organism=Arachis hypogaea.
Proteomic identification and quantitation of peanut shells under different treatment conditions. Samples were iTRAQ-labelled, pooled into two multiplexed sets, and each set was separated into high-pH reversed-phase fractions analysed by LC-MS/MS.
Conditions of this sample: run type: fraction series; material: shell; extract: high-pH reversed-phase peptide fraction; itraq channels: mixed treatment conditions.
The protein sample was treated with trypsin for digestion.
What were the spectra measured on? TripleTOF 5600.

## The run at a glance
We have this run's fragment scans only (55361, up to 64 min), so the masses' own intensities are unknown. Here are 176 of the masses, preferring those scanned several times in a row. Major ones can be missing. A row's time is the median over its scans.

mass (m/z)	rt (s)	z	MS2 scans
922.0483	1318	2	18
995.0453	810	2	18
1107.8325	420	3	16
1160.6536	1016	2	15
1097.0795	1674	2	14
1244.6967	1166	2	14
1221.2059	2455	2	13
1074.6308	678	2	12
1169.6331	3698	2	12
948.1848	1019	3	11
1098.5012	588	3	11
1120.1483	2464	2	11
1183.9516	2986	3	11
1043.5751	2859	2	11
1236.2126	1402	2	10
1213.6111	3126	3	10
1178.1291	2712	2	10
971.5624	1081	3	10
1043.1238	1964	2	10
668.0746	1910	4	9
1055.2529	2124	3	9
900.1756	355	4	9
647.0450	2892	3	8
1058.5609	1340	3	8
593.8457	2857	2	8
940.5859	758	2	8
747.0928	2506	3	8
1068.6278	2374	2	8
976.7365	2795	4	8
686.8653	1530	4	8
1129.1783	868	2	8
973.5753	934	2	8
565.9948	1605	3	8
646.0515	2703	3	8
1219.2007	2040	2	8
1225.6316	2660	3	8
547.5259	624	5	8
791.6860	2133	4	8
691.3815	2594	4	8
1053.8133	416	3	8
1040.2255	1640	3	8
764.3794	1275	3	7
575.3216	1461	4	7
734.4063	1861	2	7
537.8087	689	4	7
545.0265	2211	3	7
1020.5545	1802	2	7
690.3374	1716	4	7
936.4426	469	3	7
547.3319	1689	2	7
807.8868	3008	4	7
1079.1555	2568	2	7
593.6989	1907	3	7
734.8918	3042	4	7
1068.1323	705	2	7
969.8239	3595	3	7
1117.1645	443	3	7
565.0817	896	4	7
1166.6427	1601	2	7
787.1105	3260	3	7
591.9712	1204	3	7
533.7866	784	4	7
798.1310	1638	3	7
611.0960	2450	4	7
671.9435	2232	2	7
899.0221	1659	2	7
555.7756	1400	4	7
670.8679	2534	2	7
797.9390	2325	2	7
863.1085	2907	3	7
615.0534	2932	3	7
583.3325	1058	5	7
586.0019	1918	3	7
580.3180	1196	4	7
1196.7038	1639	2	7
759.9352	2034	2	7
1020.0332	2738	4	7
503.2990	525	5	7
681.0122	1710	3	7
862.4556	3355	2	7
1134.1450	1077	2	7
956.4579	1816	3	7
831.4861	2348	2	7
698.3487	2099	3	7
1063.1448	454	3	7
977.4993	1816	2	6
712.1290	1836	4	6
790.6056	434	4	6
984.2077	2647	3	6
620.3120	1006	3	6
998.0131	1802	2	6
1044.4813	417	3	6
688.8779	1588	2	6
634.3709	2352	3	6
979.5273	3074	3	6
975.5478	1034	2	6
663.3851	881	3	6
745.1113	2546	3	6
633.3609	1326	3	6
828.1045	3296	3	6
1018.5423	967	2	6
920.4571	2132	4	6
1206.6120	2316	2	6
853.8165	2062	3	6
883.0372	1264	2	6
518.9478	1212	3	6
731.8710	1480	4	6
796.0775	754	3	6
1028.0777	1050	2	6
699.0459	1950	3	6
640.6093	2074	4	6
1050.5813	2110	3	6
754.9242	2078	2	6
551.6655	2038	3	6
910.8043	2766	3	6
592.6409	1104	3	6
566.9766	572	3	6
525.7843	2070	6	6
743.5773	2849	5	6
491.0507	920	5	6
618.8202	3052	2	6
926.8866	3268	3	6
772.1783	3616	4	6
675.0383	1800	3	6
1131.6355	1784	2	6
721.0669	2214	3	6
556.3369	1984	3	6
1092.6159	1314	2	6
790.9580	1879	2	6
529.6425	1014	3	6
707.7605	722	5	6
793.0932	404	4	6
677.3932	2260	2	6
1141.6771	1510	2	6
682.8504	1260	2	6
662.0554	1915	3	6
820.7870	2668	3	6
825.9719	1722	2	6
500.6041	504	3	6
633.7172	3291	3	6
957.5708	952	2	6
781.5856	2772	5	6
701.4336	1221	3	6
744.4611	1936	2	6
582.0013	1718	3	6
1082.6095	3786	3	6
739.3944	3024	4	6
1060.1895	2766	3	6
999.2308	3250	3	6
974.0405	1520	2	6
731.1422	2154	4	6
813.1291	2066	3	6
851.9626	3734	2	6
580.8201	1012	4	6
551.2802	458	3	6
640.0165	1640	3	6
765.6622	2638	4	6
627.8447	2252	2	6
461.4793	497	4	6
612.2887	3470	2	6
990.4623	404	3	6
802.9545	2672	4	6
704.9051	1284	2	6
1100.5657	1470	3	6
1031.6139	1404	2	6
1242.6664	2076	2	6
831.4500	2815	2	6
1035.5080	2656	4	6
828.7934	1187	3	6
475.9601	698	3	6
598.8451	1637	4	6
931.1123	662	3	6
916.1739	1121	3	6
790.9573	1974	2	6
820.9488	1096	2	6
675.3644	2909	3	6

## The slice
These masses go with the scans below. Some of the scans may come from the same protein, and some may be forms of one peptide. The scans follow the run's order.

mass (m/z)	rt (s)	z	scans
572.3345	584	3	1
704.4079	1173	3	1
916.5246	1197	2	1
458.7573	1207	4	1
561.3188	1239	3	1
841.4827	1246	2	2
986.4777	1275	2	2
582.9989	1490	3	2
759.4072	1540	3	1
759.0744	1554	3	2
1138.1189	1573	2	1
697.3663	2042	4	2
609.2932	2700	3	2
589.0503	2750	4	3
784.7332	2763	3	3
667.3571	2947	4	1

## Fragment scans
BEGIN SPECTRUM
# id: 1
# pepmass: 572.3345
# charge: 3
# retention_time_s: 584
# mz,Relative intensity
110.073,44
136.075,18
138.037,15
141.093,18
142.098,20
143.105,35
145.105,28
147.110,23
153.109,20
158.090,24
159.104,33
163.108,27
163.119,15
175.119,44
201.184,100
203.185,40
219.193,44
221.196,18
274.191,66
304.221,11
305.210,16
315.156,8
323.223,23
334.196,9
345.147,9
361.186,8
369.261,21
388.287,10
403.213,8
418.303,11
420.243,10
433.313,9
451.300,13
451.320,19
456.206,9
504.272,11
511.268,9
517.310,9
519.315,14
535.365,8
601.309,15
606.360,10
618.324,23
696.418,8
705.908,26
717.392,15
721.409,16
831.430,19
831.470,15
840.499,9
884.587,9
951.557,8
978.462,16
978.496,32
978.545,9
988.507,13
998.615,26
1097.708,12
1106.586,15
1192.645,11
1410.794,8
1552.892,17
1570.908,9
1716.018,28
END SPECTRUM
Match: [+304.2054]-K[+304.2054]FNVNTEVR
Probability: 0.99
Lower-ranked matches: n/a
Marked peaks:
y1+: 175.119
y2+: 274.191
y4+: 504.272
y5+: 618.324
y6+: 717.392
y7+: 831.430
y8+: 978.496
b1++: 369.261
b2+: 884.587
b3+: 998.615
b4+: 1097.708
b5++: 606.360
b7++: 721.409
y1-NH3+: 158.090
int(FNV): 361.186

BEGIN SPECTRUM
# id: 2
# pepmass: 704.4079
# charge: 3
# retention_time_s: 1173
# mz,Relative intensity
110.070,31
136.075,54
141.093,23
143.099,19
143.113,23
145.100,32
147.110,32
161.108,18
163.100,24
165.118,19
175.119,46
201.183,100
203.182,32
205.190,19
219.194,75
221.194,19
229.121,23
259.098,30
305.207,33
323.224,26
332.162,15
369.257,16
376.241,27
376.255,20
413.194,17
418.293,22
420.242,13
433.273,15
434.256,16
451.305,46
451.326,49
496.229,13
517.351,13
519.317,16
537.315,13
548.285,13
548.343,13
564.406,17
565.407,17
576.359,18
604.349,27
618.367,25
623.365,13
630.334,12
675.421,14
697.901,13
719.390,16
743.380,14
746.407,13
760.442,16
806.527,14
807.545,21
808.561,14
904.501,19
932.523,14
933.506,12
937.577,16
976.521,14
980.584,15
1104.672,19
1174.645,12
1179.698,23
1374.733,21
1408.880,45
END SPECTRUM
Match: [+304.2054]-K[+304.2054]AELETNLTTNLR
Probability: 0.50
Lower-ranked matches: another sequence or form, probability 0.50
Marked peaks:
y1+: 175.119
y5+: 604.349
y8+: 932.523
y10+: 1174.645
y12+: 1374.733
b1++: 369.257
b2+: 808.561
b3+: 937.577
b5+: 1179.698
b7++: 697.901

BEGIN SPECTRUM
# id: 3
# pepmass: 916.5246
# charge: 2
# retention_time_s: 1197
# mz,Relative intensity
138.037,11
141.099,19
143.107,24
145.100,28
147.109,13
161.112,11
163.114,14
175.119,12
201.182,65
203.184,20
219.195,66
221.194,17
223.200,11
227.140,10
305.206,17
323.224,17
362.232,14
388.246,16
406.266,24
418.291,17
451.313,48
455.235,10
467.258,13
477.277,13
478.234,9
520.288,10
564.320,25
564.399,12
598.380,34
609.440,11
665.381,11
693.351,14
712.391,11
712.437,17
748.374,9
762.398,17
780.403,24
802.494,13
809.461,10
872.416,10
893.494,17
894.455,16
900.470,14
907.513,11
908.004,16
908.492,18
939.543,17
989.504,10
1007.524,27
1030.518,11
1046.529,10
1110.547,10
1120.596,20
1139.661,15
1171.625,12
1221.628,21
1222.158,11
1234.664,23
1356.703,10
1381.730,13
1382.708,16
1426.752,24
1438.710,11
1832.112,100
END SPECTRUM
Match: [+304.2054]-TASESLNINFK[+304.2054]
Probability: 0.99
Lower-ranked matches: n/a
Marked peaks:
y1+: 451.313
y2+: 598.380
y3+: 712.437
y5+: 939.543
y7+: 1139.661
y10+: 1426.752
b1+: 406.266
b3+: 564.320
b5+: 780.403
b6+: 893.494
b7+: 1007.524
b8+: 1120.596
b9+: 1234.664
b10+: 1381.730
b5-H2O+: 762.398
b7-H2O+: 989.504
parent-H2O++: 907.513
parent-NH3++: 908.004

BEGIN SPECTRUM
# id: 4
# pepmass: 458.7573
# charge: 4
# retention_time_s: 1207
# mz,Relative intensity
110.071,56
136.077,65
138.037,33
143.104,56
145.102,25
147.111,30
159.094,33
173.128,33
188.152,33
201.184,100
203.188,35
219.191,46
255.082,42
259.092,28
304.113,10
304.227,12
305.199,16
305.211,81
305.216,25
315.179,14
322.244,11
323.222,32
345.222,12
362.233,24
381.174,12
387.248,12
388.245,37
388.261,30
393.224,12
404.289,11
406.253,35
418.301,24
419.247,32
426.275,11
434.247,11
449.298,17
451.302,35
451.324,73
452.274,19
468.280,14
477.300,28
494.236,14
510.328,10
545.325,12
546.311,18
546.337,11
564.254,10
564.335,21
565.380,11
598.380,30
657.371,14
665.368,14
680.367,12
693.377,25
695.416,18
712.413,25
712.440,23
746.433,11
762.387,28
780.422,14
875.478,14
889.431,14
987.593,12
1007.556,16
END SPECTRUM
The same neutral mass as scan 3, in a different charge state and at about the same time. Recurring here: that scan's y1+, y2+ and y3+.
Match: [+304.2054]-TASESLNINFK[+304.2054]
Probability: 0.99
Lower-ranked matches: n/a
Marked peaks:
y1+: 451.324
y2+: 598.380
y3+: 712.440
b1+: 406.253
b2+: 477.300
b3+: 564.335
b4+: 693.377
b5+: 780.422
b7+: 1007.556
y3-NH3+: 695.416
b3-H2O+: 546.311
b5-H2O+: 762.387
b6-H2O+: 875.478
a2+: 449.298
int(SES): 304.113
tag ion: 305.216

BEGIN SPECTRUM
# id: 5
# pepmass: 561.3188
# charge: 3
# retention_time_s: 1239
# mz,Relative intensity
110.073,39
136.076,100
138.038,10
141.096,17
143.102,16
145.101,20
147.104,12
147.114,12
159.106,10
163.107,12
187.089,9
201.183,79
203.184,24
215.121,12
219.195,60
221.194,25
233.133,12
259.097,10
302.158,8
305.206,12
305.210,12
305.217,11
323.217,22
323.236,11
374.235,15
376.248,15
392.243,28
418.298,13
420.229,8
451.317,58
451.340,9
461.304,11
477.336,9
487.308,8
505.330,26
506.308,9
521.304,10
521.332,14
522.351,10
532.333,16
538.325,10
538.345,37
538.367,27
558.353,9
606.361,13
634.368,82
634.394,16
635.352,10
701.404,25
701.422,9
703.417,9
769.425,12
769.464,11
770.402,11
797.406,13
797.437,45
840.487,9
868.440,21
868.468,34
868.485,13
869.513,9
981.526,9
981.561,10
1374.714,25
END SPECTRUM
Match: [+304.2054]-SLEYAIYSK[+304.2054]
Probability: 0.99
Lower-ranked matches: n/a
Marked peaks:
y1+: 451.317
y2+: 538.345
y3+: 701.422
b1+: 392.243
b2+: 505.330
b3+: 634.368
b4+: 797.437
b5+: 868.468
b6+: 981.561
y2-NH3+: 521.332
a2+: 477.336
immonium Y: 136.076
tag ion: 305.210

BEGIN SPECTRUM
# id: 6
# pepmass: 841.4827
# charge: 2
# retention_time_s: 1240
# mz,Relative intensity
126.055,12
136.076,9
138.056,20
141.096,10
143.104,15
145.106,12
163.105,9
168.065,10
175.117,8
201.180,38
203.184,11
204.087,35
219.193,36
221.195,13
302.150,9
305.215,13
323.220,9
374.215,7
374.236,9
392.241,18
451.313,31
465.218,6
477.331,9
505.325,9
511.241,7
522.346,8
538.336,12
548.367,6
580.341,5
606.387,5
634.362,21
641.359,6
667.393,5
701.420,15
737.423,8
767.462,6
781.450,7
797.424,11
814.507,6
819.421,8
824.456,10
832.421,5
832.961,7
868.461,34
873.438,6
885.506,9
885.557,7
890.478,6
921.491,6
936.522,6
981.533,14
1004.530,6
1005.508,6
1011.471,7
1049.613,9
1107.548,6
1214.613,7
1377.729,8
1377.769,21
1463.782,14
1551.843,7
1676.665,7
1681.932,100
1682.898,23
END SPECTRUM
Same neutral mass as scan 5, in a different charge state and at about the same time. Recurring here: scan 5's b1+, b2+, b3+, b4+, b5+, y1+, y2+ and y3+.
Match: [+304.2054]-SLEYAIYSK[+304.2054]
Probability: 0.99
Lower-ranked matches: n/a
Marked peaks:
y1+: 451.313
y2+: 538.336
y3+: 701.420
b1+: 392.241
b2+: 505.325
b3+: 634.362
b4+: 797.424
b5+: 868.461
b6+: 981.533
a2+: 477.331
parent-NH3++: 832.961
immonium Y: 136.076

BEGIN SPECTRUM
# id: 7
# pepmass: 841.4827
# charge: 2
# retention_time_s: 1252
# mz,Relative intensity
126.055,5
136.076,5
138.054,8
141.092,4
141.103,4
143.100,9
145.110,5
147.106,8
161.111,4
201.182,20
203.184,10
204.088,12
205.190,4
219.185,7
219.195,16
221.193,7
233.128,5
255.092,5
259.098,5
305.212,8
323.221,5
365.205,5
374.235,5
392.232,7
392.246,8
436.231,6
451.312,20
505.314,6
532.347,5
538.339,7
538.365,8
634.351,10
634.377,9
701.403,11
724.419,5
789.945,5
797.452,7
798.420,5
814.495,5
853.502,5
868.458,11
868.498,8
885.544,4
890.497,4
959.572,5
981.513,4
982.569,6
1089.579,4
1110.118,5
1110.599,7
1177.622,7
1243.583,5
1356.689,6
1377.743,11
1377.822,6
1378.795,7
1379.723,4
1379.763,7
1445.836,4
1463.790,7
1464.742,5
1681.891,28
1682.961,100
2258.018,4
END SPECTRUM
The same precursor as scan 6 and at about the same time. The peaks in common include that scan's b1+, b2+, b3+, b5+, y1+ and y2+.
Match: [+304.2054]-SLEYAIYSK[+304.2054]
Probability: 0.99
Lower-ranked matches: n/a
Marked peaks:
y1+: 451.312
y2+: 538.339
y3+: 701.403
y4+: 814.495
y5+: 885.544
y7+: 1177.622
b1+: 392.246
b2+: 505.314
b3+: 634.377
b5+: 868.458
y4-NH3+: 797.452
y5-NH3+: 868.498
immonium Y: 136.076
tag ion: 305.212

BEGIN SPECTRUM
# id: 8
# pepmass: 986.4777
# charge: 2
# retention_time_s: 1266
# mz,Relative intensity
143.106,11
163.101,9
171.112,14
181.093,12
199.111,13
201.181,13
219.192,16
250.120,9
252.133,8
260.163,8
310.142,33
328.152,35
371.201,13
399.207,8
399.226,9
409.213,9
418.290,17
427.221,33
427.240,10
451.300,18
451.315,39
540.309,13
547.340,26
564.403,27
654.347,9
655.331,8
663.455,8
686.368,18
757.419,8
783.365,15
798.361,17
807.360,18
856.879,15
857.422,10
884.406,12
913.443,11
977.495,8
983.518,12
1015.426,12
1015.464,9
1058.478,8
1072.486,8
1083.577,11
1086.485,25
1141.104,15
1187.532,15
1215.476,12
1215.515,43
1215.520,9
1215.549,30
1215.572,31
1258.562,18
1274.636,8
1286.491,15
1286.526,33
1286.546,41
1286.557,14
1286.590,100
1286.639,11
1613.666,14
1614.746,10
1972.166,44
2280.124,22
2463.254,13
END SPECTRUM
Match: VDRPADETMAEAPTEVIGA
Probability: 0.99
Lower-ranked matches: n/a
Marked peaks:
y3+: 260.163
y7+: 686.368
y8+: 757.419
b3+: 371.201
b7+: 783.365
b8+: 884.406
b9+: 1015.464
b10+: 1086.485
b11+: 1215.520
b12+: 1286.557
b15++: 807.360
b16++: 856.879
b17++: 913.443
b15-H2O++: 798.361
a11+: 1187.532
a12+: 1258.562

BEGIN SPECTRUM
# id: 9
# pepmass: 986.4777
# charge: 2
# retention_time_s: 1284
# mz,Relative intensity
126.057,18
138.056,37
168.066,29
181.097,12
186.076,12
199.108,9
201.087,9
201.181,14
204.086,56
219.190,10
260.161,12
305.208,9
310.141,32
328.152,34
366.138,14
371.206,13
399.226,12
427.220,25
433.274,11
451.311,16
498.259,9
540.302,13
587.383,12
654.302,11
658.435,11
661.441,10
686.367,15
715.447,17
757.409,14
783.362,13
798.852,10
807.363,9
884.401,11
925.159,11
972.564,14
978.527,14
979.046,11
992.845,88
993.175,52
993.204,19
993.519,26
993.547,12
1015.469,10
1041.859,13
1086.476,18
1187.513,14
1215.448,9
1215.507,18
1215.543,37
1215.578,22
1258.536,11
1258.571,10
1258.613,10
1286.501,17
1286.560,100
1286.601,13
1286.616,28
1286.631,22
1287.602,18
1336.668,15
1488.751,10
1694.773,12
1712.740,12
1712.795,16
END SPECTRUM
The same precursor as scan 8 and at about the same time. Shared peaks include scan 8's b9+, b10+, b11+, b12+, b15++, y3+, y7+ and y8+.
Match: VDRPADETMAEAPTEVIGA
Probability: 0.99
Lower-ranked matches: n/a
Marked peaks:
y3+: 260.161
y7+: 686.367
y8+: 757.409
b3+: 371.206
b7+: 783.362
b8+: 884.401
b9+: 1015.469
b10+: 1086.476
b11+: 1215.543
b12+: 1286.560
b15++: 807.363
b16+: 1712.795
b15-NH3++: 798.852
b16-H2O+: 1694.773
a12+: 1258.571
int(PTE-H2O): 310.141
int(PTE): 328.152
int(EVIG): 399.226
int(PTEV): 427.220
int(PTEVI): 540.302

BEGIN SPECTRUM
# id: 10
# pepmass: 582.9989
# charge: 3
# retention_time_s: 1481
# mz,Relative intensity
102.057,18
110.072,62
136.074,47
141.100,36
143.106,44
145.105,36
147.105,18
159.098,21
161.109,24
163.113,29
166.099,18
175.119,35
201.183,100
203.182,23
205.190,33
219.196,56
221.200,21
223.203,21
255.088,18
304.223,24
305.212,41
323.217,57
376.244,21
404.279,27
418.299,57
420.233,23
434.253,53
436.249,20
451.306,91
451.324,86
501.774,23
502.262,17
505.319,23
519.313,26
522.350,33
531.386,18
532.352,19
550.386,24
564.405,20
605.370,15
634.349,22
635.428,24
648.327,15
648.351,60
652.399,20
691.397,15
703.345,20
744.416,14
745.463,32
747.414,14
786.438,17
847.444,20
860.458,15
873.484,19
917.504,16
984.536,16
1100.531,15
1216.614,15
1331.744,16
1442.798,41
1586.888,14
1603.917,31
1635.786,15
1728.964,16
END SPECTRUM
Match: [+304.2054]-LLVDEATEQLRR
Probability: 0.50
Lower-ranked matches: another sequence or form, probability 0.50
Marked peaks:
y1+: 175.119
y7+: 873.484
y8++: 501.774
y10+: 1216.614
b1+: 418.299
b2+: 531.386
b4+: 745.463
y8-H2O+: 984.536
y9-NH3+: 1100.531
tag ion: 305.212

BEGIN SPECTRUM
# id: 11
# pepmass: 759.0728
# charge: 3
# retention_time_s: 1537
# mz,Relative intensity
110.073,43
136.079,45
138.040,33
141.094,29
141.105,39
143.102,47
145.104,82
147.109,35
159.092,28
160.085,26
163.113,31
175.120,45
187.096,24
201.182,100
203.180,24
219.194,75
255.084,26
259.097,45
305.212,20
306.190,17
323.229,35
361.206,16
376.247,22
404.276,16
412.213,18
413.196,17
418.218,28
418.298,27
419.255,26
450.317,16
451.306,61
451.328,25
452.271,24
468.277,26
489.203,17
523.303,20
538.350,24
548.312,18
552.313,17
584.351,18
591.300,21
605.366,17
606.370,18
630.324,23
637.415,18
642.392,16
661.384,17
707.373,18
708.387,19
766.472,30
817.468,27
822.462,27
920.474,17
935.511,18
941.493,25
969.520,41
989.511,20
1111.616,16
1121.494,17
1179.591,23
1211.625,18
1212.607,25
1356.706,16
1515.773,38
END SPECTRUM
Match: [+304.2054]-FANAGGFIGN[+0.9840]SPAEVSK[+304.2054]
Probability: 0.30
Lower-ranked matches: [+304.2054]-FANAGGFIGNSPAEVSK[+304.2054] via the M+1 peak, probability 0.15; another sequence or form, probability 0.55
A deamidated peptide is hard to tell from a heavier isotope of the unmodified one.
Marked peaks for the leading candidate:
y2+: 538.350
y3+: 637.415
y4+: 766.472
y5++: 419.255
b4+: 708.387
b7+: 969.520
tag ion: 305.212

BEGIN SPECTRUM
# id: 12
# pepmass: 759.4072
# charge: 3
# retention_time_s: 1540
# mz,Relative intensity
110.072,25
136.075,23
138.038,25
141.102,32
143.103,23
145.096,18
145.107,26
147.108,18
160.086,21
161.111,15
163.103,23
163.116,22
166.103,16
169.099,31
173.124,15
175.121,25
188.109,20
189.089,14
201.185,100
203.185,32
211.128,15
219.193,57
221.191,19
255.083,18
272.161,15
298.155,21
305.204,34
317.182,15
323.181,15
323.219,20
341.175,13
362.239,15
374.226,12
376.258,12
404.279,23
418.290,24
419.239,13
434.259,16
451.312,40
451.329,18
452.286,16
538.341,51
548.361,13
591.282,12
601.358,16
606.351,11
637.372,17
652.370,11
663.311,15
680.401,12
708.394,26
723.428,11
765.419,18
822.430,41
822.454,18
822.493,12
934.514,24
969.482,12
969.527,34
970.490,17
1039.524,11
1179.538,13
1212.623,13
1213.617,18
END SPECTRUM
Match: [+304.2054]-FANAGGFIGN[+0.9840]SPAEVSK[+304.2054] via the M+1 peak
Probability: 0.60
Lower-ranked matches: [+304.2054]-FANAGGFIGNSPAEVSK[+304.2054] via the M+2 peak, probability 0.30
A deamidated peptide is hard to tell from a heavier isotope of the unmodified one.
Marked peaks for the leading candidate:
y1+: 451.312
y2+: 538.341
b1+: 452.286
b3+: 637.372
b4+: 708.394
b5+: 765.419
b6+: 822.430
b7+: 969.527
a4+: 680.401

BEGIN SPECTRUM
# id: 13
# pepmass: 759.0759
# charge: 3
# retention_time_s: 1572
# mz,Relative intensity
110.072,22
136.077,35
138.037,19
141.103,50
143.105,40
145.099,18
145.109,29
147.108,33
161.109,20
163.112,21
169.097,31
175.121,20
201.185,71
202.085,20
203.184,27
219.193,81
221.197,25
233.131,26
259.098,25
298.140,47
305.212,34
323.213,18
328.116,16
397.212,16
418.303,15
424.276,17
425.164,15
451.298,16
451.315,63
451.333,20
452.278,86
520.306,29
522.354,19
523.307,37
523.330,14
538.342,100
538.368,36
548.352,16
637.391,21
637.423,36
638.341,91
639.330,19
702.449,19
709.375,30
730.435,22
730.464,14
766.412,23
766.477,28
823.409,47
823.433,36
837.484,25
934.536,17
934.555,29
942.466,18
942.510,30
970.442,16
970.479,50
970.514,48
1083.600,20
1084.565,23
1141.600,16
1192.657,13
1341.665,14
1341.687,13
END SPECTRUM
Match: [+304.2054]-FAN[+0.9840]AGGFIGNSPAEVSK[+304.2054]
Probability: 0.99
Lower-ranked matches: n/a
Marked peaks:
y1+: 451.315
y2+: 538.342
y3+: 637.423
y5+: 837.484
y6+: 934.555
y9+: 1192.657
b1+: 452.278
b2+: 523.307
b3+: 638.341
b4+: 709.375
b5+: 766.412
b6+: 823.433
b7+: 970.479
b11+: 1341.665
a1+: 424.276
int(PAE): 298.140
tag ion: 305.212

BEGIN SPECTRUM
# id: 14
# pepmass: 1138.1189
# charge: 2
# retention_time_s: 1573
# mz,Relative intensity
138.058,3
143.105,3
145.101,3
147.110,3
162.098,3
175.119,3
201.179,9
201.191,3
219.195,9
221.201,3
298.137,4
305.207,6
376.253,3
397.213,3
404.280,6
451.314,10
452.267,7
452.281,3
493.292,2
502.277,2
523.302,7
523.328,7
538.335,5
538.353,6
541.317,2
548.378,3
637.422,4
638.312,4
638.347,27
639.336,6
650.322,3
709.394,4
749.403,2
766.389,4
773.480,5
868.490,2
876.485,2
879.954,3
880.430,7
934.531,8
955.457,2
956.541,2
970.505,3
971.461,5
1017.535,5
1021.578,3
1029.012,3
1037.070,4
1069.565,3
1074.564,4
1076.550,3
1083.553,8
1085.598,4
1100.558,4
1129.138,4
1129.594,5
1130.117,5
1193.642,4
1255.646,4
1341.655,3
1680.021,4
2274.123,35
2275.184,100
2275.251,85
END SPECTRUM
Same neutral mass as scan 13, at another charge and at about the same time. The peaks in common include scan 13's b1+, b3+, b11+, y1+, y2+ and y3+.
Match: [+304.2054]-FAN[+0.9840]AGGFIGNSPAEVSK[+304.2054]
Probability: 0.99
Lower-ranked matches: n/a
Marked peaks:
y1+: 451.314
y2+: 538.353
y3+: 637.422
y7+: 1021.578
b1+: 452.281
b2+: 523.328
b3+: 638.347
b4+: 709.394
b5+: 766.389
b7+: 970.505
b11+: 1341.655
parent-NH3++: 1129.594

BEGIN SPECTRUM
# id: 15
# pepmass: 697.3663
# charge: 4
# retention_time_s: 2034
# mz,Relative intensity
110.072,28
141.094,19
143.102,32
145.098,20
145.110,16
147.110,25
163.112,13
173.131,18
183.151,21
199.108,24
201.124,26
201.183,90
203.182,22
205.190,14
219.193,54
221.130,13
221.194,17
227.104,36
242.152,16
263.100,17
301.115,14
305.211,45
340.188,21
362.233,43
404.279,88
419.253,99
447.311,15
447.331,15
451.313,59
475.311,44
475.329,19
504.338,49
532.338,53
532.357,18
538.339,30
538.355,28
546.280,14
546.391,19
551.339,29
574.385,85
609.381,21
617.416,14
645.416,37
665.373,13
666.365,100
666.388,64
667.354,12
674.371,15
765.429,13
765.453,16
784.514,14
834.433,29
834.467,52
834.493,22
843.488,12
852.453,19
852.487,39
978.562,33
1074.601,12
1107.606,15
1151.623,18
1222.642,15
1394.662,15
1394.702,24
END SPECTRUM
Match: [+304.2054]-VFDVSLADLQGDEDHSFRK[+304.2054]
Probability: 0.99
Lower-ranked matches: n/a
Marked peaks:
y1+: 451.313
y5+: 978.562
y7+: 1222.642
y9+: 1394.702
b1+: 404.279
b2+: 551.339
b3+: 666.365
b4+: 765.453
b5+: 852.487
b8+: 1151.623
b5-H2O+: 834.467
int(QGD): 301.115
immonium H: 110.072
tag ion: 305.211

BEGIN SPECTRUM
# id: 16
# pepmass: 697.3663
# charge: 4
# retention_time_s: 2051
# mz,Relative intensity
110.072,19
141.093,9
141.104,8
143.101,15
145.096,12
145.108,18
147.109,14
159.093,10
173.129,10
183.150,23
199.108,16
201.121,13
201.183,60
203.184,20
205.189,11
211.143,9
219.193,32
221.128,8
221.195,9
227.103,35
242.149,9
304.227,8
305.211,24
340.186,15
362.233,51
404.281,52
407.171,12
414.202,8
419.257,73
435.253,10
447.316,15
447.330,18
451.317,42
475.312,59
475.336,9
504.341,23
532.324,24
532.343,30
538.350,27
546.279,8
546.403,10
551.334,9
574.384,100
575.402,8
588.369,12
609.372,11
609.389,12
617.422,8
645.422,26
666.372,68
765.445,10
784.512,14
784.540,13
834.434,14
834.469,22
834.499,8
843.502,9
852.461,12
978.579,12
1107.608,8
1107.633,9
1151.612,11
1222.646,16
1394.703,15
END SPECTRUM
Same precursor as scan 15 and at about the same time. Recurring here: that scan's b1+, b3+, b4+, b8+, y1+, y5+, y7+ and y9+.
Match: [+304.2054]-VFDVSLADLQGDEDHSFRK[+304.2054]
Probability: 0.99
Lower-ranked matches: n/a
Marked peaks:
y1+: 451.317
y5+: 978.579
y7+: 1222.646
y9+: 1394.703
b1+: 404.281
b3+: 666.372
b4+: 765.445
b5+: 852.461
b8+: 1151.612
b5-H2O+: 834.469
immonium H: 110.072
tag ion: 305.211

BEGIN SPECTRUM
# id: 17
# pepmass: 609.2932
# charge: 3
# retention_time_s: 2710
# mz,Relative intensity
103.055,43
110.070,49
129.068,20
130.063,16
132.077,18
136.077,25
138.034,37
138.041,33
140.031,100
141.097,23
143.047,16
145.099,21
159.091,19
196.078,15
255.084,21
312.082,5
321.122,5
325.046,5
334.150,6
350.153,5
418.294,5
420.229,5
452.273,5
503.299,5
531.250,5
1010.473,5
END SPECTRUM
Match: unknown

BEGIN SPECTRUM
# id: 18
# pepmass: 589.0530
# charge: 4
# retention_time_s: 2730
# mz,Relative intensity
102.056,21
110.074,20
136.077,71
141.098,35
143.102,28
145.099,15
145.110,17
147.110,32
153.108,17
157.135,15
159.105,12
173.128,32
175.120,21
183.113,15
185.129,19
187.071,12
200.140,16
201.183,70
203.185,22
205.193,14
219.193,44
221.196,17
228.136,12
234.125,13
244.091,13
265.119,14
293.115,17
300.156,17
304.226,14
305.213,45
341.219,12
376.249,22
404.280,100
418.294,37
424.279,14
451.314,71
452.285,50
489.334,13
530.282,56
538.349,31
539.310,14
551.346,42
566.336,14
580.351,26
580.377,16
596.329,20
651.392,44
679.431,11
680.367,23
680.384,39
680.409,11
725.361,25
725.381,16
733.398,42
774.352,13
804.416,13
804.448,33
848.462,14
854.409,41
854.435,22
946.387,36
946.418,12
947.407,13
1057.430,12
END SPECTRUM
Match: [+304.2054]-VFEVSLADLQGDEDHAFR via the M+1 peak
Probability: 0.80
Lower-ranked matches: another sequence or form, probability 0.20
Marked peaks:
y1+: 175.120
y4+: 530.282
y6+: 774.352
y8+: 946.387
b1+: 404.280
b2+: 551.346
b3+: 680.384
y9-NH3+: 1057.430
int(LAD): 300.156
immonium E: 102.056
immonium H: 110.074
tag ion: 305.213

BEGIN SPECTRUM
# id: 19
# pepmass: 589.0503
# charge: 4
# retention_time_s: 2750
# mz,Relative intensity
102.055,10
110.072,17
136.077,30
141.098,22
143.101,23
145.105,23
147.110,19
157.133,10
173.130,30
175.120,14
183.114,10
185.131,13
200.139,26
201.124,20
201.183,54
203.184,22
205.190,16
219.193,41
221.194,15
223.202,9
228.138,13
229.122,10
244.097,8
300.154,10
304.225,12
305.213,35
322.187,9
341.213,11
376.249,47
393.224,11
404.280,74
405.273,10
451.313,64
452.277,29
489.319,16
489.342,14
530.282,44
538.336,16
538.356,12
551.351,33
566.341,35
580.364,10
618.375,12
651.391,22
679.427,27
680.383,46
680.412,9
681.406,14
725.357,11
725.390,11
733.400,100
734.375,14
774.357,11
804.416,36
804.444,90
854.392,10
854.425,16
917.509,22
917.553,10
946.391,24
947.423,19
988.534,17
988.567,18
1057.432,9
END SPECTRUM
Match: [+304.2054]-VFEVSLADLQGDEDHAFR via the M+1 peak
Probability: 0.95
Lower-ranked matches: n/a
Marked peaks:
y1+: 175.120
y2+: 322.187
y3+: 393.224
y4+: 530.282
y6+: 774.357
y8+: 946.391
b1+: 404.280
b2+: 551.351
b3+: 680.383
y9-NH3+: 1057.432
immonium E: 102.055
immonium H: 110.072
tag ion: 305.213

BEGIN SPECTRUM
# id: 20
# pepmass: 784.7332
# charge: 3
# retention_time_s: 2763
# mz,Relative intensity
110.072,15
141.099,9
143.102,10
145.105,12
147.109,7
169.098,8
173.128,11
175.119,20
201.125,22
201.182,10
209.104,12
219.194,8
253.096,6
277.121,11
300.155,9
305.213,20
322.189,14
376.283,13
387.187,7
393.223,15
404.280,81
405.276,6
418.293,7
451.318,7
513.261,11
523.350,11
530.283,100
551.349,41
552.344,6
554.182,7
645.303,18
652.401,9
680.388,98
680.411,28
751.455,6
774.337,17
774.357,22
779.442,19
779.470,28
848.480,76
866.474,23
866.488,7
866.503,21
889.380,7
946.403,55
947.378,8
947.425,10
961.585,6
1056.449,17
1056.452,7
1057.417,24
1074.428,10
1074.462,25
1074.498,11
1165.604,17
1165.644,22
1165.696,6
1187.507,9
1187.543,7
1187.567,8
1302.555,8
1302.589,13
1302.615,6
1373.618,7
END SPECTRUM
Match: [+304.2054]-VFEVSLADLQGDEDHAFR
Probability: 0.99
Lower-ranked matches: n/a
Marked peaks:
y1+: 175.119
y2+: 322.189
y3+: 393.223
y4+: 530.283
y5+: 645.303
y6+: 774.357
y7+: 889.380
y8+: 946.403
y9+: 1074.462
y10+: 1187.543
y11+: 1302.555
y12+: 1373.618
b1+: 404.280
b2+: 551.349
b3+: 680.388
b4+: 779.470
b5+: 866.488
b8+: 1165.644
y4-NH3+: 513.261
y9-H2O+: 1056.449
y9-NH3+: 1057.417
b5-H2O+: 848.480
b6-H2O+: 961.585
a1+: 376.283
a2+: 523.350
a3+: 652.401
int(SL-CO): 173.128
int(SL): 201.125
int(HA): 209.104
int(FE): 277.121
int(LAD): 300.155
int(SLAD): 387.187
immonium H: 110.072
tag ion: 305.213

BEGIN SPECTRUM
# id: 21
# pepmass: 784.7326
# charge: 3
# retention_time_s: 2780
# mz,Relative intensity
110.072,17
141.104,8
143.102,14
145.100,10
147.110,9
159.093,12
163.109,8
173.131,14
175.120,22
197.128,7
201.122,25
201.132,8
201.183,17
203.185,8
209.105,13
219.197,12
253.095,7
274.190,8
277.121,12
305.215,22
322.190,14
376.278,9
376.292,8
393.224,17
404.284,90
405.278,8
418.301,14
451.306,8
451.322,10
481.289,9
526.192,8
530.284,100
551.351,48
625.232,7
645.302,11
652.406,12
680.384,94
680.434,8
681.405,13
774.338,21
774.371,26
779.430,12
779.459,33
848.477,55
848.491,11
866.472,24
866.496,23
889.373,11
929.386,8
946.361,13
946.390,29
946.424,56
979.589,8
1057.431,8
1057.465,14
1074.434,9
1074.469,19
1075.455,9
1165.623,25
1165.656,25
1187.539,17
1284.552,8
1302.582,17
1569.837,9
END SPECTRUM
Same precursor as scan 20 and at about the same time. Shared peaks include scan 20's y3+, y4+, y5+, y7+, y8+, y9+, y10+ and y11+.
Match: [+304.2054]-VFEVSLADLQGDEDHAFR
Probability: 0.99
Lower-ranked matches: n/a
Marked peaks:
y1+: 175.120
y2+: 322.190
y3+: 393.224
y4+: 530.284
y5+: 645.302
y6+: 774.338
y7+: 889.373
y8+: 946.390
y9+: 1074.469
y10+: 1187.539
y11+: 1302.582
b1+: 404.284
b2+: 551.351
b3+: 680.384
b4+: 779.459
b5+: 866.496
b6+: 979.589
b8+: 1165.656
y8-NH3+: 929.386
y9-NH3+: 1057.431
y11-H2O+: 1284.552
b5-H2O+: 848.477
a1+: 376.292
a3+: 652.406
int(SL): 201.122
int(HA): 209.105
int(DH): 253.095
int(FE): 277.121
immonium H: 110.072
tag ion: 305.215

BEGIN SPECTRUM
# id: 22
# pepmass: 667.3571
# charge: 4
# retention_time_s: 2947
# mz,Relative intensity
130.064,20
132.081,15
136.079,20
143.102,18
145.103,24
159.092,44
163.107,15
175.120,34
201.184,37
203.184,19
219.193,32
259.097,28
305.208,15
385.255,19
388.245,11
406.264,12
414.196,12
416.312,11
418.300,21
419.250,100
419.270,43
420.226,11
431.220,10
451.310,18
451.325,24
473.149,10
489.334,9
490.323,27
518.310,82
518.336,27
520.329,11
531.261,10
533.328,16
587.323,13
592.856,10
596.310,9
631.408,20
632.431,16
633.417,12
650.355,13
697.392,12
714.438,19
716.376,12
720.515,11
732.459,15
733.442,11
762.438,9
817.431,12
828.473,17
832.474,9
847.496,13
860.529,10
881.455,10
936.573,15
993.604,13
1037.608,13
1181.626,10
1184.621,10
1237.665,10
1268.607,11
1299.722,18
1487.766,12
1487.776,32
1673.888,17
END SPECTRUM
Match: [+304.2054]-NVLTNFWGMDFTTDK[+304.2054]LR
Probability: 0.99
Lower-ranked matches: n/a
Marked peaks:
y1+: 175.120
y3+: 720.515
y5+: 936.573
y6+: 1037.608
y7++: 592.856
y8+: 1299.722
y8++: 650.355
y10+: 1487.776
y11+: 1673.888
b1+: 419.250
b3+: 631.408
b4+: 732.459
b4-H2O+: 714.438
b5-H2O+: 828.473
b15-NH3++: 1181.626
b16-H2O++: 1237.665
a2+: 490.323
immonium W: 159.092

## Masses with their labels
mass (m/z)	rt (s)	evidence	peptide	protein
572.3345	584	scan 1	[+304.2054]-K[+304.2054]FNVNTEVR	Ketose-bisphosphate aldolase class-II family protein (A0A6B9V6H0)
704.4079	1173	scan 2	[+304.2054]-K[+304.2054]AELETNLTTNLR (uncertain)	SMC hinge domain-containing protein (A0A445C4G7), if the peptide is right
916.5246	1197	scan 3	[+304.2054]-TASESLNINFK[+304.2054]	Ketose-bisphosphate aldolase class-II family protein (A0A6B9V6H0)
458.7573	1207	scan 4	[+304.2054]-TASESLNINFK[+304.2054]	Ketose-bisphosphate aldolase class-II family protein (A0A6B9V6H0)
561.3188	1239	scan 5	[+304.2054]-SLEYAIYSK[+304.2054]	SMC hinge domain-containing protein (A0A445C4G7)
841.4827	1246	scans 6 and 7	[+304.2054]-SLEYAIYSK[+304.2054]	SMC hinge domain-containing protein (A0A445C4G7)
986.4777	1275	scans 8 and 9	VDRPADETMAEAPTEVIGA	a variant or close relative of Small ribosomal subunit protein eS1 (A0A444Z7M9)
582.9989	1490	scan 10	[+304.2054]-LLVDEATEQLRR (only a guess)	SMC hinge domain-containing protein (A0A445C4G7), if the peptide is right
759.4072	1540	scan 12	[+304.2054]-FANAGGFIGN[+0.9840]SPAEVSK[+304.2054] via the M+1 peak (uncertain)	Ketose-bisphosphate aldolase class-II family protein (A0A6B9V6H0)
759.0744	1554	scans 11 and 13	[+304.2054]-FAN[+0.9840]AGGFIGNSPAEVSK[+304.2054]	Ketose-bisphosphate aldolase class-II family protein (A0A6B9V6H0)
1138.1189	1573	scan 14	[+304.2054]-FAN[+0.9840]AGGFIGNSPAEVSK[+304.2054]	Ketose-bisphosphate aldolase class-II family protein (A0A6B9V6H0)
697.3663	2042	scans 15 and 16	[+304.2054]-VFDVSLADLQGDEDHSFRK[+304.2054]	a variant or close relative of Small ribosomal subunit protein eS1 (A0A444Z7M9)
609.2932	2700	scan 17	unassigned	-
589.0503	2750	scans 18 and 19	[+304.2054]-VFEVSLADLQGDEDHAFR via the M+1 peak	Small ribosomal subunit protein eS1 (A0A444Z7M9)
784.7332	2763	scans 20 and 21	[+304.2054]-VFEVSLADLQGDEDHAFR	Small ribosomal subunit protein eS1 (A0A444Z7M9)
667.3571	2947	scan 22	[+304.2054]-NVLTNFWGMDFTTDK[+304.2054]LR	Small ribosomal subunit protein eS1 (A0A444Z7M9)

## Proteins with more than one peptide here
- Scans 1, 3, 4, 12, 13 and 14: 3 peptides of Ketose-bisphosphate aldolase class-II family protein (DS421_19g645800, A0A6B9V6H0). These scans cover residues 363-379, 997-1007 and 1327-1335 of its 1377 residues. Scan 11 may belong here too.
- Scans 8, 9, 15, 16, 19, 20, 21 and 22: 4 peptides of Small ribosomal subunit protein eS1 (Ahy_A05g024953, A0A444Z7M9) or of its close relatives. Scan 18 may belong here too.